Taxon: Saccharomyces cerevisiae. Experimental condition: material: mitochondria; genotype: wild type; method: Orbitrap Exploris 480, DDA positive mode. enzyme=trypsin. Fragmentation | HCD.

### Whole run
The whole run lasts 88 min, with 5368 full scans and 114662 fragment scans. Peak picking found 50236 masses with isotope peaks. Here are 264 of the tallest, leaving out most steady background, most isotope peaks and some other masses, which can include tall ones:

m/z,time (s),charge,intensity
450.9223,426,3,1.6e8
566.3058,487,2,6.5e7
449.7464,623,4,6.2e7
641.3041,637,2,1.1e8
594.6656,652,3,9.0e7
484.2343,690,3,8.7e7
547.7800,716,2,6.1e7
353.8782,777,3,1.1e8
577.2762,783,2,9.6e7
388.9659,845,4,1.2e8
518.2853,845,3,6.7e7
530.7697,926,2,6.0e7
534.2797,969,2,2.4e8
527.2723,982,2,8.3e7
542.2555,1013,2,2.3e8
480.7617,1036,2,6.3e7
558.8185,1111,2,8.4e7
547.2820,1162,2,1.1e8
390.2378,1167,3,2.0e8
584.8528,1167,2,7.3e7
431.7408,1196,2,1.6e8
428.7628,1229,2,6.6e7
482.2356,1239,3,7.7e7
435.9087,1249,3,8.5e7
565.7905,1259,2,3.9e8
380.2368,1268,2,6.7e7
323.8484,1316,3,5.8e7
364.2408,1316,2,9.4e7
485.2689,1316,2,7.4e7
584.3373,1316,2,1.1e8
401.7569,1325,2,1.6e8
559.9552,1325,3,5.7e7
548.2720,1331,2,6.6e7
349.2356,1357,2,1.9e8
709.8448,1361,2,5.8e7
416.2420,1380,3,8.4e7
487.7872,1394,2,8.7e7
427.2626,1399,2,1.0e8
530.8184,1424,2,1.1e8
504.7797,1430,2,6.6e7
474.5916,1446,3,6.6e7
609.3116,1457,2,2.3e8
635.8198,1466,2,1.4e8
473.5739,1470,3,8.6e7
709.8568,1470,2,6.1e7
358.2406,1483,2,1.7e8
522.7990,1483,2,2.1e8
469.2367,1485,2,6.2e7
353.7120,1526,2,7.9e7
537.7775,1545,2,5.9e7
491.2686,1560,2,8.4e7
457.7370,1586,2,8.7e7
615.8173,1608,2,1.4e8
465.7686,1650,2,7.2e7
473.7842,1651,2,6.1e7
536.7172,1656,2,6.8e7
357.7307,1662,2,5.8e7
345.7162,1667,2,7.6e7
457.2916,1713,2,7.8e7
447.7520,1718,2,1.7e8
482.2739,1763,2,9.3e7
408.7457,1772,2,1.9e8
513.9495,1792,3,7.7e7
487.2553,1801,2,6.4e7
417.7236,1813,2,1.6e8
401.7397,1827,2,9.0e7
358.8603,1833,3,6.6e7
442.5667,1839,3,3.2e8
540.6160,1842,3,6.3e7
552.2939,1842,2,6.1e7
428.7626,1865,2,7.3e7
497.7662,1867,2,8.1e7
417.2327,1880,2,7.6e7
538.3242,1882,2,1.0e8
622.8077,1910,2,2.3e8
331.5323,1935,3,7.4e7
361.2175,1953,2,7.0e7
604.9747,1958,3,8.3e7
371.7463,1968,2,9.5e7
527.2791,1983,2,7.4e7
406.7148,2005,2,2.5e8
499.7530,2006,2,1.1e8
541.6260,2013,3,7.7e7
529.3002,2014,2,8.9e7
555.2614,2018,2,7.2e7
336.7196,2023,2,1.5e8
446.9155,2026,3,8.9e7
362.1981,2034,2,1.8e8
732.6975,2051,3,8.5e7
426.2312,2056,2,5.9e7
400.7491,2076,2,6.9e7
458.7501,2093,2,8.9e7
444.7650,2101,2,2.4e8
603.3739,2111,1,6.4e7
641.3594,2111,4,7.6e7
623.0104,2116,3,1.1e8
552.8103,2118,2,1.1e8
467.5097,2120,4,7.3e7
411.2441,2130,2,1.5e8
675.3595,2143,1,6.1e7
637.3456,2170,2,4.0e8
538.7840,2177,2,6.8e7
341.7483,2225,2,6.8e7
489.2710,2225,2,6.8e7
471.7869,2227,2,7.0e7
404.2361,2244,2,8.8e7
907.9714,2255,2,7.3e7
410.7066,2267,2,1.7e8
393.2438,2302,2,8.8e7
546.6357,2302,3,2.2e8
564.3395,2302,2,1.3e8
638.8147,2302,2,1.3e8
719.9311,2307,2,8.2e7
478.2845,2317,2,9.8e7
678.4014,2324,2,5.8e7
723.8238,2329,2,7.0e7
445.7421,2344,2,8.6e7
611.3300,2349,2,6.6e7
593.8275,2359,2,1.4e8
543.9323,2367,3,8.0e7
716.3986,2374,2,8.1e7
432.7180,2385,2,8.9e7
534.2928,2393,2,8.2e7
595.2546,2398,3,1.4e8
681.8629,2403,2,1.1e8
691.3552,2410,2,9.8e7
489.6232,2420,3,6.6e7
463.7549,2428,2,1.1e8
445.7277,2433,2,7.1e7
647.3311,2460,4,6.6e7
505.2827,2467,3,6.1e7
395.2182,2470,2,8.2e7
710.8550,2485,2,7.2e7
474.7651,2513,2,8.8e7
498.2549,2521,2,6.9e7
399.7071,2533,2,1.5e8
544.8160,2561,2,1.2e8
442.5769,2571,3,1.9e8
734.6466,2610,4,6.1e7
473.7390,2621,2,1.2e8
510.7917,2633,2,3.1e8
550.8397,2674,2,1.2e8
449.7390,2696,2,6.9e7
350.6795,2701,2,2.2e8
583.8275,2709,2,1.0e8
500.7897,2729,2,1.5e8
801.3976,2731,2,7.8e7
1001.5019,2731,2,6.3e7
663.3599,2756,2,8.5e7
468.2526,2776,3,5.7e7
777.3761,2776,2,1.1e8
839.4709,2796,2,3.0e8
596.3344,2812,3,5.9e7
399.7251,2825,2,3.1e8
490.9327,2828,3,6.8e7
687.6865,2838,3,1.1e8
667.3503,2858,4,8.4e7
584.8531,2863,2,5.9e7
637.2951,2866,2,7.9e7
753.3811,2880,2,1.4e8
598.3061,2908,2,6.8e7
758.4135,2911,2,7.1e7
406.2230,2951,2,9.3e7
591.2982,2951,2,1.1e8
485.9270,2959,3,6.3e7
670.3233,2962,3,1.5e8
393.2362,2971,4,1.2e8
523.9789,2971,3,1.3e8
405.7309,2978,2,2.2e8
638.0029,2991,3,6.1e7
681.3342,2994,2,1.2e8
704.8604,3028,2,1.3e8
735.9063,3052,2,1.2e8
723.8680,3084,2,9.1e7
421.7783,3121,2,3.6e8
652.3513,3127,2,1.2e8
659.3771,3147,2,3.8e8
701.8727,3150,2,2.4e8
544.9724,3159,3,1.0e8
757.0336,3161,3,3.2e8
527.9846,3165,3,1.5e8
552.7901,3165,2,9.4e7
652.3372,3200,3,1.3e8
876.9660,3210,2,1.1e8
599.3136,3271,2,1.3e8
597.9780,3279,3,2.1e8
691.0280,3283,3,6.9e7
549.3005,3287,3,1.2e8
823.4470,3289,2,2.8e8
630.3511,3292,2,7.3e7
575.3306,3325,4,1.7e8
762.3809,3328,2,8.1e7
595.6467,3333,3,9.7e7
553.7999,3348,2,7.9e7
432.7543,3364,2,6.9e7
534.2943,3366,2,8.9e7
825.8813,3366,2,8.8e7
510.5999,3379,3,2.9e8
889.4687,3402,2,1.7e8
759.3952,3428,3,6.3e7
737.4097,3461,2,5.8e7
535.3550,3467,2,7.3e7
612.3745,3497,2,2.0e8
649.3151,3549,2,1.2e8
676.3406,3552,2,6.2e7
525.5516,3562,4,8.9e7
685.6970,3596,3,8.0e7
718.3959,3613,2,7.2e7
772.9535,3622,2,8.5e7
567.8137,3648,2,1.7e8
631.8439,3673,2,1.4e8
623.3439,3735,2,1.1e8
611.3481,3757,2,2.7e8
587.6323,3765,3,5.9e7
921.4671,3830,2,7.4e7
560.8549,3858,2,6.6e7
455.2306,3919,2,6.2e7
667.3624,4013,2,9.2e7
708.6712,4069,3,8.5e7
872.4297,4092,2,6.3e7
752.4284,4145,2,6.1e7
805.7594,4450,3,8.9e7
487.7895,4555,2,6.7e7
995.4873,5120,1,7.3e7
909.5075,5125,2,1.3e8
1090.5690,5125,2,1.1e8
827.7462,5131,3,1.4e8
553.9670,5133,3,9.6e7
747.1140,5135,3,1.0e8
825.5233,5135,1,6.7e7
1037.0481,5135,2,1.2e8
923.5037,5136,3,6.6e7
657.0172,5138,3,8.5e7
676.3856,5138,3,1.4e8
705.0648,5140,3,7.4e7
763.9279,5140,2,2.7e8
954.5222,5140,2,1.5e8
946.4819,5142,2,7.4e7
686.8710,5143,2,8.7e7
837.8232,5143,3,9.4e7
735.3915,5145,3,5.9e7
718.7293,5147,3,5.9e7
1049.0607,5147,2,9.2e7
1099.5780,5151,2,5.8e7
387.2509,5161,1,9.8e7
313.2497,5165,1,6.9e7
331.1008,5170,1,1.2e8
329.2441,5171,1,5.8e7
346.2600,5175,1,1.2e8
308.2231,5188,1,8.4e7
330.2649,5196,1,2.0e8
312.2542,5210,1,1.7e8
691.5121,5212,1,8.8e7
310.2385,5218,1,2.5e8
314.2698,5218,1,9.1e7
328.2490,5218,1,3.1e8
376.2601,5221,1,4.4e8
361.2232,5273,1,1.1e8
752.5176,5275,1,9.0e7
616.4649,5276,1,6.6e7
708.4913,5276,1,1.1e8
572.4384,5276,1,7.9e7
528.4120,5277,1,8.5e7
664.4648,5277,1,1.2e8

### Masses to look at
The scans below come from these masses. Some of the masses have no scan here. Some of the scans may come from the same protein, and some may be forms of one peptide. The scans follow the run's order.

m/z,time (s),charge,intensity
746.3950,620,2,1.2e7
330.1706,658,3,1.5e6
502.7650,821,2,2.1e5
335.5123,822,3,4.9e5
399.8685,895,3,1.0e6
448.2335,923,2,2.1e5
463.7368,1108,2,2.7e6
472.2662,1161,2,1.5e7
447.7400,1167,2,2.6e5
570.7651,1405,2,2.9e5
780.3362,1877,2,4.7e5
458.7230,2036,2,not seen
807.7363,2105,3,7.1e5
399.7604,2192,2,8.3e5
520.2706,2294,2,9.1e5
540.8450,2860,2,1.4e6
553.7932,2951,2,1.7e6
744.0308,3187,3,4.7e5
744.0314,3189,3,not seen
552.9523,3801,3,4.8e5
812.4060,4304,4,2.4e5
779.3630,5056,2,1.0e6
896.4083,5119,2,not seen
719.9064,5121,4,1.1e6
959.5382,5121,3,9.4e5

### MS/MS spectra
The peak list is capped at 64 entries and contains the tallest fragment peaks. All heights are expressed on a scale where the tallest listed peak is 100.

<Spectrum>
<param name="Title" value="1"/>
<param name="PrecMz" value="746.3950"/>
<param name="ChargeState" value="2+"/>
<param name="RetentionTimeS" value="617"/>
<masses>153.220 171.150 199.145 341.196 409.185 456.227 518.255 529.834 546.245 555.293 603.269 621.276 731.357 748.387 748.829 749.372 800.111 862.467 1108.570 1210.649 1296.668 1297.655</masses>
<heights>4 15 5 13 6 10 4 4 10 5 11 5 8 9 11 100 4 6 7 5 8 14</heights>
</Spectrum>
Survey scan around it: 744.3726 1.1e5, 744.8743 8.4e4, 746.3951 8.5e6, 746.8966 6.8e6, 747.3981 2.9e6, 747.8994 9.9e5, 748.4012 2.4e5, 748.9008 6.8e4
ID: no peptide assigned

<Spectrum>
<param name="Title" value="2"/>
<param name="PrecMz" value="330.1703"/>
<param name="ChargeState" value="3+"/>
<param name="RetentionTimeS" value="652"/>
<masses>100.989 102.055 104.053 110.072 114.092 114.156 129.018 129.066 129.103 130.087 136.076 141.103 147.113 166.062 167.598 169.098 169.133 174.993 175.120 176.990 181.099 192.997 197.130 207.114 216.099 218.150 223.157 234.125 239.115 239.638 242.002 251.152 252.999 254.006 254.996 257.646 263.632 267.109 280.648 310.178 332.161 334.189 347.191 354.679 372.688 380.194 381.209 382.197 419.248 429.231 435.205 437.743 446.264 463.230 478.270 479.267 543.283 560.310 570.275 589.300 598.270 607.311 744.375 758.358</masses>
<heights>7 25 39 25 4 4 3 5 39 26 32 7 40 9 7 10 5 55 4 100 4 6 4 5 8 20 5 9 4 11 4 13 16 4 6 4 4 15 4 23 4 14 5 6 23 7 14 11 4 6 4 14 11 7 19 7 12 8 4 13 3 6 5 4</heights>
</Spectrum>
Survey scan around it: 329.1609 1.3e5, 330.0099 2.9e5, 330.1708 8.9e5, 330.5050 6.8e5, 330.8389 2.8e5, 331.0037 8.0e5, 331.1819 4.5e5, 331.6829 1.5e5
ID: MIHEPAYK
Posterior probability: 99%
Protein: Fatty aldehyde dehydrogenase HFD1 (HFD1, Q04458)
Marked peaks:
102.055 → Imm-E
104.053 → Imm-M
110.072 → Imm-H
129.103 → y1-H2O
130.087 → y1-NH3
136.076 → Imm-Y
147.113 → y1
239.638 → y4^2+
310.178 → y2
332.161 → internal PAY
372.688 → y6^2+
380.194 → internal IHE
381.209 → y3
382.197 → b3
429.231 → y7^2+
478.270 → y4
589.300 → y5-H2O
607.311 → y5
744.375 → y6

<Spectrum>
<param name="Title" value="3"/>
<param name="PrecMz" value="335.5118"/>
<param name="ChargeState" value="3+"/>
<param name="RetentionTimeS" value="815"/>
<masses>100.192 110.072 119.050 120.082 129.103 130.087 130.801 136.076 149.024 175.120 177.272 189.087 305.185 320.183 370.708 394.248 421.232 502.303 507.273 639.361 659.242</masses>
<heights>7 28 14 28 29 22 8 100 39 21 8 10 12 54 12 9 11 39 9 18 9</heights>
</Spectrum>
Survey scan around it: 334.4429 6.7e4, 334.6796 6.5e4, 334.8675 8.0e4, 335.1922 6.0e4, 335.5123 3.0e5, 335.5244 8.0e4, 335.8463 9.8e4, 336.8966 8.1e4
ID: YTTHDLVR
Posterior probability: 99%
Protein: Protein arginine methyltransferase NDUFAF7 homolog, mitochondrial (YKL162C, P36052)
Marked peaks:
110.072 → Imm-H
136.076 → Imm-Y
175.120 → y1
320.183 → y5^2+
370.708 → y6^2+
421.232 → y7^2+
502.303 → y4
639.361 → y5

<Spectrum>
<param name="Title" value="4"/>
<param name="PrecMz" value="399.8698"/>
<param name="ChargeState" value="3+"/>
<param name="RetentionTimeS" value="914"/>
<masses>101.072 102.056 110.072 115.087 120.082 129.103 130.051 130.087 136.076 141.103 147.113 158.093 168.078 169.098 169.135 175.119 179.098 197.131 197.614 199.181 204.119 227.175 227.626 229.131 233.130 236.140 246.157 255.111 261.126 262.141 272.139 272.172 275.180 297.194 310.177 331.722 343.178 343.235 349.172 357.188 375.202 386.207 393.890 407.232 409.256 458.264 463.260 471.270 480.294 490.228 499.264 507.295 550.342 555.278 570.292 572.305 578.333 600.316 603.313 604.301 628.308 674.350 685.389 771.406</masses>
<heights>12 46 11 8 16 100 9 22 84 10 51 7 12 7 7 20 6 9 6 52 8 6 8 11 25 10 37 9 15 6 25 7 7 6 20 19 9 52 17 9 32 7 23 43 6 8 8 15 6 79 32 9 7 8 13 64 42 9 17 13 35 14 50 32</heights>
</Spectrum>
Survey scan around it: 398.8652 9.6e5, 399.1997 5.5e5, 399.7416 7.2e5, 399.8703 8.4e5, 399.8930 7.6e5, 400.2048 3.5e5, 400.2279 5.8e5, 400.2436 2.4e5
ID: DRQVEYPYK
Posterior probability: 99%
Protein: Mitochondrial genome maintenance protein MGM101 (MGM101, P32787)
Marked peaks:
101.072 → Imm-Q
102.056 → Imm-E
129.103 → y1-H2O
130.087 → y1-NH3
136.076 → Imm-Y
147.113 → y1
204.119 → y3^2+
255.111 → b2-NH3
272.139 → b2
310.177 → y2
407.232 → y3
471.270 → a4
499.264 → b4
570.292 → y4
600.316 → a5
628.308 → b5
Probably mixed in: QGIKPALDEAR, charge 3, m/z 399.89; its peaks: y1 175.119, y2 246.157, y3 375.202, y4 490.228, y5 603.313, y6 674.350, y7 771.406

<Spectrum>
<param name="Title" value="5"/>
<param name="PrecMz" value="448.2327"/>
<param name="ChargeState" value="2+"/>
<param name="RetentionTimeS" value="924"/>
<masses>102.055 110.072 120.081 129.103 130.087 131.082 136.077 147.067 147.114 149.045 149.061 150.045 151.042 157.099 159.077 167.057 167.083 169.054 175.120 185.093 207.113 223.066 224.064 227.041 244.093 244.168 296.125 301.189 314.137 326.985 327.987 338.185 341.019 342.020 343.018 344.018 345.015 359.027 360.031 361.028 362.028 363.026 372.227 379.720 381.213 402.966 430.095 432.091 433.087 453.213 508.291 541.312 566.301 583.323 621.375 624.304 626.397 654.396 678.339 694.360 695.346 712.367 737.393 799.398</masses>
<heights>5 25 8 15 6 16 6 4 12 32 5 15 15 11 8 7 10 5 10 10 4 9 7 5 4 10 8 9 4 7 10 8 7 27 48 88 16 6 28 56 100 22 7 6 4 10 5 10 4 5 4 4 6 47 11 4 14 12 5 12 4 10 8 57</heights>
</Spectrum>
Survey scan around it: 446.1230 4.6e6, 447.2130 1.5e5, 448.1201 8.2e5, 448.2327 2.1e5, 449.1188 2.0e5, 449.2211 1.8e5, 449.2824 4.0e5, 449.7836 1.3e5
ID: SALNEYAK
Posterior probability: 55%
Protein: Sensitive to high expression protein 9, mitochondrial (SHE9, Q04172), if the peptide is right
Marked peaks:
102.055 → Imm-E
129.103 → y1-H2O
130.087 → y1-NH3
131.082 → a2
136.077 → Imm-Y
147.114 → y1
159.077 → b2
244.168 → a3
381.213 → y3
624.304 → y5
737.393 → y6

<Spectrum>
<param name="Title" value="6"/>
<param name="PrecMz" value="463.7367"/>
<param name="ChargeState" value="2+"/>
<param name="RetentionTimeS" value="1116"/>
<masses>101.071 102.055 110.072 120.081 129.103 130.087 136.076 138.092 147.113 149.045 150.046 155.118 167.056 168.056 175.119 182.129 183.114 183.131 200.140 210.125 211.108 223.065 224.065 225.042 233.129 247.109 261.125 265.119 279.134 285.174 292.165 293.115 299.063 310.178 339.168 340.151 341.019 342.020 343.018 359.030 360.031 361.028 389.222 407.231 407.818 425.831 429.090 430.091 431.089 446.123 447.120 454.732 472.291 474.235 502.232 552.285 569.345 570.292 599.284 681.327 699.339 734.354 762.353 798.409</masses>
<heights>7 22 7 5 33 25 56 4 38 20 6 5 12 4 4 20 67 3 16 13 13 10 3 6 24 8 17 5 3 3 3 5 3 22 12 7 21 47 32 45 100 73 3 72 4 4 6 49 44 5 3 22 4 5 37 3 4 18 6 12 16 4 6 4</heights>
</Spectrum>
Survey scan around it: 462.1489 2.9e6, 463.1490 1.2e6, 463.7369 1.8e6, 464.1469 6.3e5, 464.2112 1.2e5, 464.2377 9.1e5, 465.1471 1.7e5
Relative to scan 4, this peptide measures about 271.13 Da lighter. The peaks in common include that scan's y1, y2, y3 and y4.
ID: QVEYPYK
Posterior probability: 99%
Protein: Mitochondrial genome maintenance protein MGM101 (MGM101, P32787)
Marked peaks:
101.071 → a1
102.055 → Imm-E
129.103 → y1-H2O
130.087 → y1-NH3
136.076 → Imm-Y
147.113 → y1
200.140 → a2
210.125 → b2-H2O
211.108 → b2-NH3
292.165 → y2-H2O
310.178 → y2
339.168 → b3-H2O
340.151 → b3-NH3
389.222 → y3-H2O
407.231 → y3
454.732 → precursor-H2O^2+
502.232 → b4-H2O
552.285 → y4-H2O
570.292 → y4
599.284 → b5-H2O
681.327 → y5-H2O
699.339 → y5
762.353 → b6-H2O
798.409 → y6

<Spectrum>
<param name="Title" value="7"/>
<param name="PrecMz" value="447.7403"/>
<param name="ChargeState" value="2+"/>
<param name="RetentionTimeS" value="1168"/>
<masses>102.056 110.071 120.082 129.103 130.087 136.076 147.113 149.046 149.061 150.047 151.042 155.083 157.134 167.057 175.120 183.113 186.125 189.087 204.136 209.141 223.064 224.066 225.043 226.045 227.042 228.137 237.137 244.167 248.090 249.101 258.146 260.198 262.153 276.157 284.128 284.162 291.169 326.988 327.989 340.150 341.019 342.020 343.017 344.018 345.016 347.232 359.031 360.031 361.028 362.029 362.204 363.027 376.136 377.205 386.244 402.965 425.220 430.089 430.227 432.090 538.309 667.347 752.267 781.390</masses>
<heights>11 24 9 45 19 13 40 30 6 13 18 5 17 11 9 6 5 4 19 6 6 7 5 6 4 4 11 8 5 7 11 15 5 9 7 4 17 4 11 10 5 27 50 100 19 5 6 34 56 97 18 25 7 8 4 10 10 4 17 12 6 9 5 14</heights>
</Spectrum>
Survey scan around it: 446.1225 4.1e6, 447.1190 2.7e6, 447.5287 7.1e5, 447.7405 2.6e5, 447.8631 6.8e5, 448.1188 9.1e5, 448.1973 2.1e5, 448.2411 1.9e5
ID: LNELYSR
Posterior probability: 90%
Protein: Sensitive to high expression protein 9, mitochondrial (SHE9, Q04172)
Marked peaks:
102.056 → Imm-E
136.076 → Imm-Y
175.120 → y1
228.137 → b2
262.153 → y2
340.150 → b3-NH3
425.220 → y3
538.309 → y4
667.347 → y5
781.390 → y6

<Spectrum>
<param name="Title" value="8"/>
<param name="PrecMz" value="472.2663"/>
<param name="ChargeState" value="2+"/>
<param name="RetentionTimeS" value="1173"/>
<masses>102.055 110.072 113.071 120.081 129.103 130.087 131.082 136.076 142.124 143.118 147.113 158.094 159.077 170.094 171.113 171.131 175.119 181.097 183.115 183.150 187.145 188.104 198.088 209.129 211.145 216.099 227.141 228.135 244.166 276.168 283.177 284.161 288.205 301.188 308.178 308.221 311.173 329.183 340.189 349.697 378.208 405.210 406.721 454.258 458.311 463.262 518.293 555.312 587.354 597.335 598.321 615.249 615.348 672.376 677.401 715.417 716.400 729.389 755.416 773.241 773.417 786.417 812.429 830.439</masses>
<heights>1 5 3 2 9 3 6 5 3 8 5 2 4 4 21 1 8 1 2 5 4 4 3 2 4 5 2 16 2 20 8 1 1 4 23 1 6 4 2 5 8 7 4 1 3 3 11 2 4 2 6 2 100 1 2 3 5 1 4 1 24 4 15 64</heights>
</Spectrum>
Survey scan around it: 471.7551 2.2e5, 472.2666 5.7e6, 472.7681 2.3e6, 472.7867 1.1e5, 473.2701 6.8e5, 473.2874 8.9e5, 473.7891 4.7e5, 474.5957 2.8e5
ID: LGGTPLETR
Posterior probability: 99%
Protein: Mitochondrial genome maintenance protein MGM101 (MGM101, P32787)
Marked peaks:
102.055 → Imm-E
131.082 → internal GT-CO
143.118 → a2
158.094 → y1-NH3
159.077 → internal GT
171.113 → b2
175.119 → y1
183.150 → internal PL-CO
198.088 → internal GGT-H2O
211.145 → internal PL
216.099 → internal GGT
228.135 → b3
276.168 → y2
301.188 → a4
308.178 → y5^2+
311.173 → b4-H2O
329.183 → b4
340.189 → internal PLE
349.697 → y6-H2O^2+
378.208 → y7-H2O^2+
405.210 → y3
406.721 → y8-H2O^2+
463.262 → precursor-H2O^2+
518.293 → y4
597.335 → y5-H2O
598.321 → y5-NH3
615.348 → y5
716.400 → y6
773.417 → y7
812.429 → y8-H2O
830.439 → y8

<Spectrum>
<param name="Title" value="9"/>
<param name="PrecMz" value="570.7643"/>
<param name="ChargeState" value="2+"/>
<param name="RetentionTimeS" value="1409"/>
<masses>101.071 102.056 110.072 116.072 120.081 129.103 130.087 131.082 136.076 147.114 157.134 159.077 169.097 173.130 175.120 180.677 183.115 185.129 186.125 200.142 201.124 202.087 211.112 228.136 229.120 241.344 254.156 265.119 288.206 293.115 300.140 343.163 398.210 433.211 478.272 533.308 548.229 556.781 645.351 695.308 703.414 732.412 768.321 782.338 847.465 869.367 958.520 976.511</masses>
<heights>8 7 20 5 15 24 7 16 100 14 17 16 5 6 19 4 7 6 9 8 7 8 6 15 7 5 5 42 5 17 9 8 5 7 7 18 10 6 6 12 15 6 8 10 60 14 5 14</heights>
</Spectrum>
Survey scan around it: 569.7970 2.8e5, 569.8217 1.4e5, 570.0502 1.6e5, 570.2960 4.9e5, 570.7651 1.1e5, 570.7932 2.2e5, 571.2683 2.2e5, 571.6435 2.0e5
ID: SALSSFN[Deamidated]GDNK
Posterior probability: 95%
Protein: tRNA modification GTPase MSS1, mitochondrial (MSS1, P32559)
Marked peaks:
120.081 → Imm-F
129.103 → y1-H2O
130.087 → y1-NH3
131.082 → a2
147.114 → y1
159.077 → b2
254.156 → b3-H2O
433.211 → y4
548.229 → y5
695.308 → y6
782.338 → y7
869.367 → y8

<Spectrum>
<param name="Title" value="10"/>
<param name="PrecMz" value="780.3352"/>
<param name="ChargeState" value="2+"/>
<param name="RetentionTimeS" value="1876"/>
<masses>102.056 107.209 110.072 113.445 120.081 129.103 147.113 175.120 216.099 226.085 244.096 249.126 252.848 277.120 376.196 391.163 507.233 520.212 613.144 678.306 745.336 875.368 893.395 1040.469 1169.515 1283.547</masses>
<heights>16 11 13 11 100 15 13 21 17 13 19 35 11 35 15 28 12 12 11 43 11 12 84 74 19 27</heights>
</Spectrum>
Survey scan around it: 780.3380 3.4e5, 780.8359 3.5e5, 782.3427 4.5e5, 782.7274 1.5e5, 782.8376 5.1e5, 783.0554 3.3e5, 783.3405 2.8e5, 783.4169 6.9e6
ID: FENEFNTGNMSNR
Posterior probability: 99%
Protein: Putative COX1/OXI3 intron 2 protein (AI2, P03876)
Marked peaks:
102.056 → Imm-E
120.081 → Imm-F
175.120 → y1
216.099 → internal NT
226.085 → internal EN-H2O
244.096 → internal EN
249.126 → a2
277.120 → b2
376.196 → y3
391.163 → b3
507.233 → y4
520.212 → b4
678.306 → y6
893.395 → y8
1040.469 → y9
1169.515 → y10
1283.547 → y11

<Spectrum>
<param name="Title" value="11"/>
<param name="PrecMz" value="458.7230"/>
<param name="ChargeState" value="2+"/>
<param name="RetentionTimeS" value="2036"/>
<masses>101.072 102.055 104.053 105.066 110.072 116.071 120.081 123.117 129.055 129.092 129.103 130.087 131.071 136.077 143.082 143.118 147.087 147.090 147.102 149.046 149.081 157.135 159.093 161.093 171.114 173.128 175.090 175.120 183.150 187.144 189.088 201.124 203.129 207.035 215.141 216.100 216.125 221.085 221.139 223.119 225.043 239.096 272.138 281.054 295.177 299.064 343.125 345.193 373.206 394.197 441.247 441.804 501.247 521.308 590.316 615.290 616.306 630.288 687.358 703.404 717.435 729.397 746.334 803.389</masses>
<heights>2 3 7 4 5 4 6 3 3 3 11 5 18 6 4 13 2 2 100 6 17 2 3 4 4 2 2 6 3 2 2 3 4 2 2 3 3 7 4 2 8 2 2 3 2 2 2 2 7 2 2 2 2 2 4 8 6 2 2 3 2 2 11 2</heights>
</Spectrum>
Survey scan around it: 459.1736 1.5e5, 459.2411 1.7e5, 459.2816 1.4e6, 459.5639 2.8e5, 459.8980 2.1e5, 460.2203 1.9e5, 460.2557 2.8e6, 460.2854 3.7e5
ID: GIMNYYR
Posterior probability: 98%
Protein: Putative COX1/OXI3 intron 2 protein (AI2, P03876)
Marked peaks:
104.053 → Imm-M
136.077 → Imm-Y
143.118 → a2
171.114 → b2
175.120 → y1
501.247 → y3
615.290 → y4
746.334 → y5

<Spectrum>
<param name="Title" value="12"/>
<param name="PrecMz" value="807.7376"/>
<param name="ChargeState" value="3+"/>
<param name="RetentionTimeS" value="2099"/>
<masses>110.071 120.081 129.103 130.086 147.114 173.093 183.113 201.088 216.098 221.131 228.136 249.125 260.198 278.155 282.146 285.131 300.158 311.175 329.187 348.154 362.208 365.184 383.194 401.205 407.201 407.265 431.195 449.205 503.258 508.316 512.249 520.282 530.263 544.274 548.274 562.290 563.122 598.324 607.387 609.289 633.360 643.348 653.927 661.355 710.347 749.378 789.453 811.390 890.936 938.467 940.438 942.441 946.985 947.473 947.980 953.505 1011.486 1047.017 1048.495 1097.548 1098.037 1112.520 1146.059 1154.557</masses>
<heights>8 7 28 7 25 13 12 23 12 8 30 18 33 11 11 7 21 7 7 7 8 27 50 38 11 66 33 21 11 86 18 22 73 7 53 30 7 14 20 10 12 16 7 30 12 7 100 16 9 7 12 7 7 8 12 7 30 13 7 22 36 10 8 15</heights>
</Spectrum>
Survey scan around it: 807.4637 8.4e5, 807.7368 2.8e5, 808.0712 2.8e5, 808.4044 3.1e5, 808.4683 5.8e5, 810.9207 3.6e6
ID: INTAEIDRPEVATAETTTTEMK
Posterior probability: 99%
Protein: Sensitive to high expression protein 9, mitochondrial (SHE9, Q04172)
Marked peaks:
129.103 → y1-H2O
130.086 → y1-NH3
147.114 → y1
228.136 → b2
278.155 → y2
282.146 → internal EVA-H2O
300.158 → internal EVA
311.175 → b3-H2O
329.187 → b3
383.194 → b4-NH3
401.205 → internal EVAT
407.201 → y3
512.249 → b5-NH3
609.289 → y5
710.347 → y6
811.390 → y7
938.467 → y17-NH3^2+
940.438 → y8
946.985 → y17^2+
1011.486 → y9
1047.017 → y19^2+
1097.548 → y20^2+
1112.520 → y10
1146.059 → y21-NH3^2+
1154.557 → y21^2+

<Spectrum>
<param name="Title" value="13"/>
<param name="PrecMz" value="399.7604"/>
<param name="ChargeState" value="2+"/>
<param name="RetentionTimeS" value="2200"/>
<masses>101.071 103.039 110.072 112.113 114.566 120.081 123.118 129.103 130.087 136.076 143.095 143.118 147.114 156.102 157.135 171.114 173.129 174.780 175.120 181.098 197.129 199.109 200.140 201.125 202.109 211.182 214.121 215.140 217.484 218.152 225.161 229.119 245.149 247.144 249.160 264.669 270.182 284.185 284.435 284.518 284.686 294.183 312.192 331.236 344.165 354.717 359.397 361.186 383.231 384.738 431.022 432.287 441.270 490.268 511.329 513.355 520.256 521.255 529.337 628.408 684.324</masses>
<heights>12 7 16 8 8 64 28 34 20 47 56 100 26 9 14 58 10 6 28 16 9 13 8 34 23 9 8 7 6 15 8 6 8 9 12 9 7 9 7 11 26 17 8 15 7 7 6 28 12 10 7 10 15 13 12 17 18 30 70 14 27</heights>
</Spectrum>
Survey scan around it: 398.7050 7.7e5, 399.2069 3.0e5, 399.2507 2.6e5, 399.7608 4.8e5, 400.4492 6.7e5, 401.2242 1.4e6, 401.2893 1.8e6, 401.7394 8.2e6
ID: GLVPTLAK
Posterior probability: 99%
Protein: Suppressor of aac2 lethality (SAL1, A6ZRZ7)
Marked peaks:
129.103 → y1-H2O
130.087 → y1-NH3
143.118 → a2
147.114 → y1
171.114 → b2
200.140 → y2-H2O
201.125 → y2-NH3
218.152 → y2
270.182 → b3
294.183 → internal PTL-H2O
312.192 → internal PTL
331.236 → y3
383.231 → internal PTLA
432.287 → y4
511.329 → y5-H2O
529.337 → y5
628.408 → y6

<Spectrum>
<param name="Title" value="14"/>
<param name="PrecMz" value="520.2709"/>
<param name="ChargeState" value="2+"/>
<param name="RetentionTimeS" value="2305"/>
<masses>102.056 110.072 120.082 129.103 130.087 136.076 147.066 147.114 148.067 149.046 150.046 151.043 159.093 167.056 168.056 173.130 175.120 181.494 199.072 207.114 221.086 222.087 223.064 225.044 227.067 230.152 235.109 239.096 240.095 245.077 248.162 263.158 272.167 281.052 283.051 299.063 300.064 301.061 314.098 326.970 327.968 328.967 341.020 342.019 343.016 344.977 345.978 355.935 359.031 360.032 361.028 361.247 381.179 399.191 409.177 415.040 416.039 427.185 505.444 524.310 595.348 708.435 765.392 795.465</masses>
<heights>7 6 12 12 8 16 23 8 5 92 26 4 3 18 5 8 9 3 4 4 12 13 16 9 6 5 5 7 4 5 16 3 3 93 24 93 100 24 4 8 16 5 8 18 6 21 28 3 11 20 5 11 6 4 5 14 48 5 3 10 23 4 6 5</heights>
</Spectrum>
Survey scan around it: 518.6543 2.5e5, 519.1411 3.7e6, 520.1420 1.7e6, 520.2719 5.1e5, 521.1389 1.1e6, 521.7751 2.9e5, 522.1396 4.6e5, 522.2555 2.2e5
ID: EDSLAYLTK
Posterior probability: 90%
Protein: Putative COX1/OXI3 intron 2 protein (AI2, P03876)
Marked peaks:
102.056 → a1
129.103 → y1-H2O
130.087 → y1-NH3
136.076 → Imm-Y
147.114 → y1
227.067 → b2-H2O
230.152 → y2-H2O
245.077 → b2
248.162 → y2
314.098 → b3-H2O
361.247 → y3
427.185 → b4-H2O
524.310 → y4
595.348 → y5
708.435 → y6
795.465 → y7

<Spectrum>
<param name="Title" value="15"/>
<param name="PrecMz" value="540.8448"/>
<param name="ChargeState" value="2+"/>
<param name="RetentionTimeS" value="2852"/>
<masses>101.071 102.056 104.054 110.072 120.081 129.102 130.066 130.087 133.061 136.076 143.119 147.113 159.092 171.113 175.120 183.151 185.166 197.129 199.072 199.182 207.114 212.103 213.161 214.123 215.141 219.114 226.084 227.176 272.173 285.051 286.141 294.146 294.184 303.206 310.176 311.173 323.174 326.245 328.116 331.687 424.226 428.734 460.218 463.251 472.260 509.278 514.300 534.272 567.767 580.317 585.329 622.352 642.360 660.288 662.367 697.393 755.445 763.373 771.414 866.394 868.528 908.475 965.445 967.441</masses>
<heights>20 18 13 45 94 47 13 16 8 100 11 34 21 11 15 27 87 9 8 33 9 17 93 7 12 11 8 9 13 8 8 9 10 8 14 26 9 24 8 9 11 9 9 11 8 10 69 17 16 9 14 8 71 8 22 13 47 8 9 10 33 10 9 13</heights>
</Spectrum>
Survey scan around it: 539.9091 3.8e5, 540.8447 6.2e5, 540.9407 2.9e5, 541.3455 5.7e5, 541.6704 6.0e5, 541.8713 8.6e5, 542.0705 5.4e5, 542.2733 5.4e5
ID: LVLLGAPNVGK
Posterior probability: 99%
Protein: tRNA modification GTPase MSS1, mitochondrial (MSS1, P32559)
Marked peaks:
129.102 → y1-H2O
130.087 → y1-NH3
147.113 → y1
185.166 → a2
213.161 → b2
303.206 → y3
311.173 → internal PNV
326.245 → b3
514.300 → y5
642.360 → y7
755.445 → y8
868.528 → y9

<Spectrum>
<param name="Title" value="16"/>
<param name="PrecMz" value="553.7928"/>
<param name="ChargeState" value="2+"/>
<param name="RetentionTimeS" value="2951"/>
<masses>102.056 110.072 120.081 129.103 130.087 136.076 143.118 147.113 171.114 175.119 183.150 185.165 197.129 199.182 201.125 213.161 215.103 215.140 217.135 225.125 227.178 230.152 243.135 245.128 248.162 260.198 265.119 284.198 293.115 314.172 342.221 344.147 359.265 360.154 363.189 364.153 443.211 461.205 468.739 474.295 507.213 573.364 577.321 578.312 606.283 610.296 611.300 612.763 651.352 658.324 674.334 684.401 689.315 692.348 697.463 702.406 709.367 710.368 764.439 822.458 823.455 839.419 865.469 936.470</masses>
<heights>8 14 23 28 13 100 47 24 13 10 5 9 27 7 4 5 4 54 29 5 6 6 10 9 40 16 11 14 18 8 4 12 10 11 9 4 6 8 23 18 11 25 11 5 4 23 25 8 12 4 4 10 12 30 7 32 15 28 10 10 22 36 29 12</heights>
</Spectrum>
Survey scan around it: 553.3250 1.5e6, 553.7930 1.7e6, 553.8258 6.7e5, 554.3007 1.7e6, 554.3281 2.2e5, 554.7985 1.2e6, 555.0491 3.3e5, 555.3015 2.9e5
ID: GLPFDTIDTK
Posterior probability: 99%
Protein: Mitochondrial inner membrane protease subunit 2 (IMP2, P46972)
Marked peaks:
120.081 → Imm-F
129.103 → y1-H2O
130.087 → y1-NH3
143.118 → a2
147.113 → y1
171.114 → b2
230.152 → y2-H2O
248.162 → y2
360.154 → internal PFD
363.189 → y3
364.153 → internal FDT
461.205 → internal PFDT
468.739 → y8^2+
577.321 → y5
674.334 → y6-H2O
689.315 → internal PFDTID
692.348 → y6
839.419 → y7
936.470 → y8

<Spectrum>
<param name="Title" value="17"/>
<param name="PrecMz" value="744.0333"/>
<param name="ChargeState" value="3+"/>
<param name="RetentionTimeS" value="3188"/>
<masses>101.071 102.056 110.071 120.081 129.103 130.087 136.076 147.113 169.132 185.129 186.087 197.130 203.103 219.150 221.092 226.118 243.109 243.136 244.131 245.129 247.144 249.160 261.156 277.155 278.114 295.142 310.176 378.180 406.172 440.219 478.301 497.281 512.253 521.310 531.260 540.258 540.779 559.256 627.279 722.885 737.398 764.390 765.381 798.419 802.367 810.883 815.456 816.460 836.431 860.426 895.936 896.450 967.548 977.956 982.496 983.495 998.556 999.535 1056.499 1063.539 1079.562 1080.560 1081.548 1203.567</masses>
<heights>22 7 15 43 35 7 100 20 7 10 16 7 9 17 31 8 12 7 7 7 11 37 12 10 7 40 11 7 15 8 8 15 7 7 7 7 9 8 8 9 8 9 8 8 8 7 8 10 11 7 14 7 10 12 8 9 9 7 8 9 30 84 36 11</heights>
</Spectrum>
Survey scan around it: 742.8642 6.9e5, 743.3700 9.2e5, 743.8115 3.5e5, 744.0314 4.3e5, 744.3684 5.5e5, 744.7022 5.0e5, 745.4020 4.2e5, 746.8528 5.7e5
ID: LYYAVKDHEEELIDAMYK
Posterior probability: 99%
Protein: Fatty aldehyde dehydrogenase HFD1 (HFD1, Q04458)
Marked peaks:
102.056 → Imm-E
110.071 → Imm-H
129.103 → y1-H2O
130.087 → y1-NH3
136.076 → Imm-Y
147.113 → y1
249.160 → a2
277.155 → b2
310.176 → y2
440.219 → b3
512.253 → y4
627.279 → y5
802.367 → y13-NH3^2+
810.883 → y13^2+
895.936 → y15^2+
982.496 → y8
983.495 → y8 isotope

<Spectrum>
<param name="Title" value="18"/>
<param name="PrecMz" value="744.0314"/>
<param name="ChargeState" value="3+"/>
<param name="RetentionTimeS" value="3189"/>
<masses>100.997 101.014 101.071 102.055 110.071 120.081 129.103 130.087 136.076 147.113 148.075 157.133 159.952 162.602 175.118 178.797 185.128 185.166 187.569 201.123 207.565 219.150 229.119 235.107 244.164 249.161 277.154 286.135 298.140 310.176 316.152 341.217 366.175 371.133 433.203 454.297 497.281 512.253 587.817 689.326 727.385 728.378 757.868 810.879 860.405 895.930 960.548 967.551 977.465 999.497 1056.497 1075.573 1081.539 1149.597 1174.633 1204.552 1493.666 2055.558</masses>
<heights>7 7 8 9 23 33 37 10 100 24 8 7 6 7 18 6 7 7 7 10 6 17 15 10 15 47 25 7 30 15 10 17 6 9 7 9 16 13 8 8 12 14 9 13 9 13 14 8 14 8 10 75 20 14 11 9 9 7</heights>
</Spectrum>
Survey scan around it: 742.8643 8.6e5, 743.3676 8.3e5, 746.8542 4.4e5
The same precursor as scan 17 and at about the same time. Recurring here: that scan's b2, y1, y2, y4, y13^2+ and y15^2+.
ID: LYYAVKDHEEELIDAMYK
Posterior probability: 90%
Protein: Fatty aldehyde dehydrogenase HFD1 (HFD1, Q04458)
Marked peaks:
102.055 → Imm-E
110.071 → Imm-H
129.103 → y1-H2O
130.087 → y1-NH3
136.076 → Imm-Y
147.113 → y1
249.161 → a2
277.154 → b2
310.176 → y2
512.253 → y4
689.326 → b11^2+
810.879 → y13^2+
860.405 → y14^2+
895.930 → y15^2+
977.465 → y16^2+

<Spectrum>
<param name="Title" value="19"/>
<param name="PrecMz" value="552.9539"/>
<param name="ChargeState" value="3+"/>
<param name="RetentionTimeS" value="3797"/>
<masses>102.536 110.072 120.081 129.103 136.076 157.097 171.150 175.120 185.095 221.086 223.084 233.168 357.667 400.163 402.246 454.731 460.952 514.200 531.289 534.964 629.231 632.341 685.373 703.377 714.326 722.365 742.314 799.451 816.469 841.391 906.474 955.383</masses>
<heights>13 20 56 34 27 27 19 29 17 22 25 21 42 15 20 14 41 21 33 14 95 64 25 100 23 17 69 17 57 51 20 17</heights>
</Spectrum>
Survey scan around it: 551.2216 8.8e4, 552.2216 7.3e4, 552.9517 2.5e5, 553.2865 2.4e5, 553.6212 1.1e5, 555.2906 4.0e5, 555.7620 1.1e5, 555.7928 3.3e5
ID: DFHNDIVLATENLR
Posterior probability: 99%
Protein: tRNA modification GTPase MSS1, mitochondrial (MSS1, P32559)
Marked peaks:
110.072 → Imm-H
120.081 → Imm-F
175.120 → y1
400.163 → b3
402.246 → y3
514.200 → b4
531.289 → y4
629.231 → b5
632.341 → y5
685.373 → y6-H2O
703.377 → y6
714.326 → a6
742.314 → b6
816.469 → y7
841.391 → b7

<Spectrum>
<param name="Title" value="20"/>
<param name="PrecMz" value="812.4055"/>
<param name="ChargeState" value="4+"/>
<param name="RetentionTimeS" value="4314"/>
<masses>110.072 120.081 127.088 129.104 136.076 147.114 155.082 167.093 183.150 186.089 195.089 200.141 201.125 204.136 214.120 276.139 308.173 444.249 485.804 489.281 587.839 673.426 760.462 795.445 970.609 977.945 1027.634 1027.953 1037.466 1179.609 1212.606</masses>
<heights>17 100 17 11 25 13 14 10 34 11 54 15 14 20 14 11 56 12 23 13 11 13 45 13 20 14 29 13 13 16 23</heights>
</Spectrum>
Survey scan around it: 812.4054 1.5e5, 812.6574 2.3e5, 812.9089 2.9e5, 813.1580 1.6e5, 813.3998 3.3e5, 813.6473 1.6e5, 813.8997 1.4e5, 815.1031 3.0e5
ID: GHIWVEGDNYFHSIDSNTFGPISSGLVIGK
Posterior probability: 90%
Protein: Mitochondrial inner membrane protease subunit 2 (IMP2, P46972)
Marked peaks:
110.072 → Imm-H
120.081 → Imm-F
127.088 → internal GP-CO
129.104 → y1-H2O
136.076 → Imm-Y
147.114 → y1
155.082 → internal GP
167.093 → a2
195.089 → b2
201.125 → internal SI
204.136 → y2
308.173 → b3
485.804 → y10^2+
587.839 → y12^2+
673.426 → y7
760.462 → y8
970.609 → y10
977.945 → b17-NH3^2+
1027.634 → y11
1027.953 → b18-H2O^2+

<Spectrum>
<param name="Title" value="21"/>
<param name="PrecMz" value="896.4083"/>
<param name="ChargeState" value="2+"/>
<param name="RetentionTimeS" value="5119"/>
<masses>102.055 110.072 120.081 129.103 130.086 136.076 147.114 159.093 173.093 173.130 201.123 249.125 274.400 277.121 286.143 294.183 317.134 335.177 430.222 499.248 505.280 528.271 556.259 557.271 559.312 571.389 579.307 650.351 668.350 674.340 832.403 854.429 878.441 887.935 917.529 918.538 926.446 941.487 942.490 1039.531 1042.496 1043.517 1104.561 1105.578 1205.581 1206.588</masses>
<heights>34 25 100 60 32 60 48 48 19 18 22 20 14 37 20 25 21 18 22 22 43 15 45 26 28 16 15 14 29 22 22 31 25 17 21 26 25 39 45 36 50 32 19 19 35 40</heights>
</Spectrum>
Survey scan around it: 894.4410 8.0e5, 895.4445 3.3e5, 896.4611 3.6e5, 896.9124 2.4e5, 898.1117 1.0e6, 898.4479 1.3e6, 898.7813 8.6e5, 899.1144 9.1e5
ID: GDIDWYTSWYGLGMK
Posterior probability: 99%
Protein: Mitochondrial genome maintenance protein MGM101 (MGM101, P32787)
Marked peaks:
129.103 → y1-H2O
130.086 → y1-NH3
136.076 → Imm-Y
147.114 → y1
159.093 → Imm-W
286.143 → b3
335.177 → y3
505.280 → y5
668.350 → y6
854.429 → y7
1042.496 → y9
1205.581 → y10
1206.588 → y10 isotope

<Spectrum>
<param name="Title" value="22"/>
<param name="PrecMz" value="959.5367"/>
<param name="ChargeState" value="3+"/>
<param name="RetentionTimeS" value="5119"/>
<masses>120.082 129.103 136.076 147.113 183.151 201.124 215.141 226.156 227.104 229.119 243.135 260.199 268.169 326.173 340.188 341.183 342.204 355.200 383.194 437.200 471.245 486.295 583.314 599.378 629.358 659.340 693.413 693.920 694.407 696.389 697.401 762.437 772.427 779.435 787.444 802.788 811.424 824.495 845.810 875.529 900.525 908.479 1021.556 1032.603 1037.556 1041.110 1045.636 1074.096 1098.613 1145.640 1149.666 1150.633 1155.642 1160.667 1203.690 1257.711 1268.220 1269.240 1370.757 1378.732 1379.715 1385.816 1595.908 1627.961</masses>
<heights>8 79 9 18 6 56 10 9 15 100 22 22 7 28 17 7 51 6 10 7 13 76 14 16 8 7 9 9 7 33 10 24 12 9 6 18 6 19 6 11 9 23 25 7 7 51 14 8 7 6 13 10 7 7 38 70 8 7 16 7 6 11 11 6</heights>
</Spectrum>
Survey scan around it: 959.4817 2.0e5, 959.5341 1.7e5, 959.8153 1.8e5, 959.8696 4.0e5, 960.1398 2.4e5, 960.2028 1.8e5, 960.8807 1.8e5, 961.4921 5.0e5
ID: DLIEPLDPKDIEIKPDGLIYLPEIK
Posterior probability: 99%
Protein: Mitochondrial genome maintenance protein MGM101 (MGM101, P32787)
Marked peaks:
129.103 → y1-H2O
136.076 → Imm-Y
147.113 → y1
201.124 → a2
215.141 → internal IE-CO
226.156 → internal PK
227.104 → internal EP
229.119 → b2
243.135 → internal IE
260.199 → y2
326.173 → internal PLD
340.188 → internal IEP
341.183 → internal DPK
342.204 → b3
383.194 → internal PDGL
471.245 → b4
486.295 → y4
583.314 → internal PKDIE
599.378 → y5
629.358 → y11^2+
659.340 → internal PDGLIY
693.413 → y12^2+
693.920 → y12^2+ isotope
762.437 → y6
845.810 → y22^3+
875.529 → y7
1021.556 → b9
1032.603 → y18-NH3^2+
1041.110 → y18^2+
1045.636 → y9
1098.613 → y19^2+
1160.667 → y10
1203.690 → y21^2+
1257.711 → y11
1268.220 → y22^2+
1378.732 → b12
1385.816 → y12
1627.961 → y14

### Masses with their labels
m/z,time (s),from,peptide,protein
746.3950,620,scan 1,not assigned,-
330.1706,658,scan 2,MIHEPAYK,HFD1
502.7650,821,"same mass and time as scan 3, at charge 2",YTTHDLVR,YKL162C
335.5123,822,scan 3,YTTHDLVR,YKL162C
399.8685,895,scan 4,DRQVEYPYK,MGM101
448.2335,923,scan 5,SALNEYAK (uncertain),"SHE9, if the peptide is right"
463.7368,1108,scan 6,QVEYPYK,MGM101
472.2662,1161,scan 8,LGGTPLETR,MGM101
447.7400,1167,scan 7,LNELYSR,SHE9
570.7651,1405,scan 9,SALSSFN[Deamidated]GDNK,MSS1
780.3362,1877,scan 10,FENEFNTGNMSNR,AI2
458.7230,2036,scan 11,GIMNYYR,AI2
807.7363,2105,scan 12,INTAEIDRPEVATAETTTTEMK,SHE9
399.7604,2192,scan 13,GLVPTLAK,SAL1
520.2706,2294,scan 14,EDSLAYLTK,AI2
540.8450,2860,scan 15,LVLLGAPNVGK,MSS1
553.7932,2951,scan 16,GLPFDTIDTK,IMP2
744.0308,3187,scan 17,LYYAVKDHEEELIDAMYK,HFD1
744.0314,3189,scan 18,LYYAVKDHEEELIDAMYK,HFD1
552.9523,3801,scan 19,DFHNDIVLATENLR,MSS1
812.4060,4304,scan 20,GHIWVEGDNYFHSIDSNTFGPISSGLVIGK,IMP2
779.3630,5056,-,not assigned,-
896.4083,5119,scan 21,GDIDWYTSWYGLGMK,MGM101
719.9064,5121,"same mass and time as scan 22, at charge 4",DLIEPLDPKDIEIKPDGLIYLPEIK,MGM101
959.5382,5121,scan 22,DLIEPLDPKDIEIKPDGLIYLPEIK,MGM101

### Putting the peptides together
- Scans 2, 17 and 18: 2 peptides of Fatty aldehyde dehydrogenase HFD1 (HFD1, Q04458). These scans cover residues 56-73 and 313-320 of its 532 residues.
- Scans 4, 6, 8, 21 and 22: 5 peptides of Mitochondrial genome maintenance protein MGM101 (MGM101, P32787). These scans cover residues 73-81, 97-111, 120-144 and 261-269 of its 269 residues.
- Scans 7 and 12: 2 peptides of Sensitive to high expression protein 9, mitochondrial (SHE9, Q04172). These scans cover residues 77-83 and 382-403 of its 456 residues. Scan 5 may belong here too.
- Scans 9, 15 and 19: 3 peptides of tRNA modification GTPase MSS1, mitochondrial (MSS1, P32559). These scans cover residues 196-206, 277-287 and 482-495 of its 526 residues.
- Scans 10, 11 and 14: 3 peptides of Putative COX1/OXI3 intron 2 protein (AI2, P03876). These scans cover residues 250-258, 496-508 and 692-698 of its 854 residues.
- Scans 16 and 20: 2 peptides of Mitochondrial inner membrane protease subunit 2 (IMP2, P46972). These scans cover residues 95-104 and 117-146 of its 177 residues.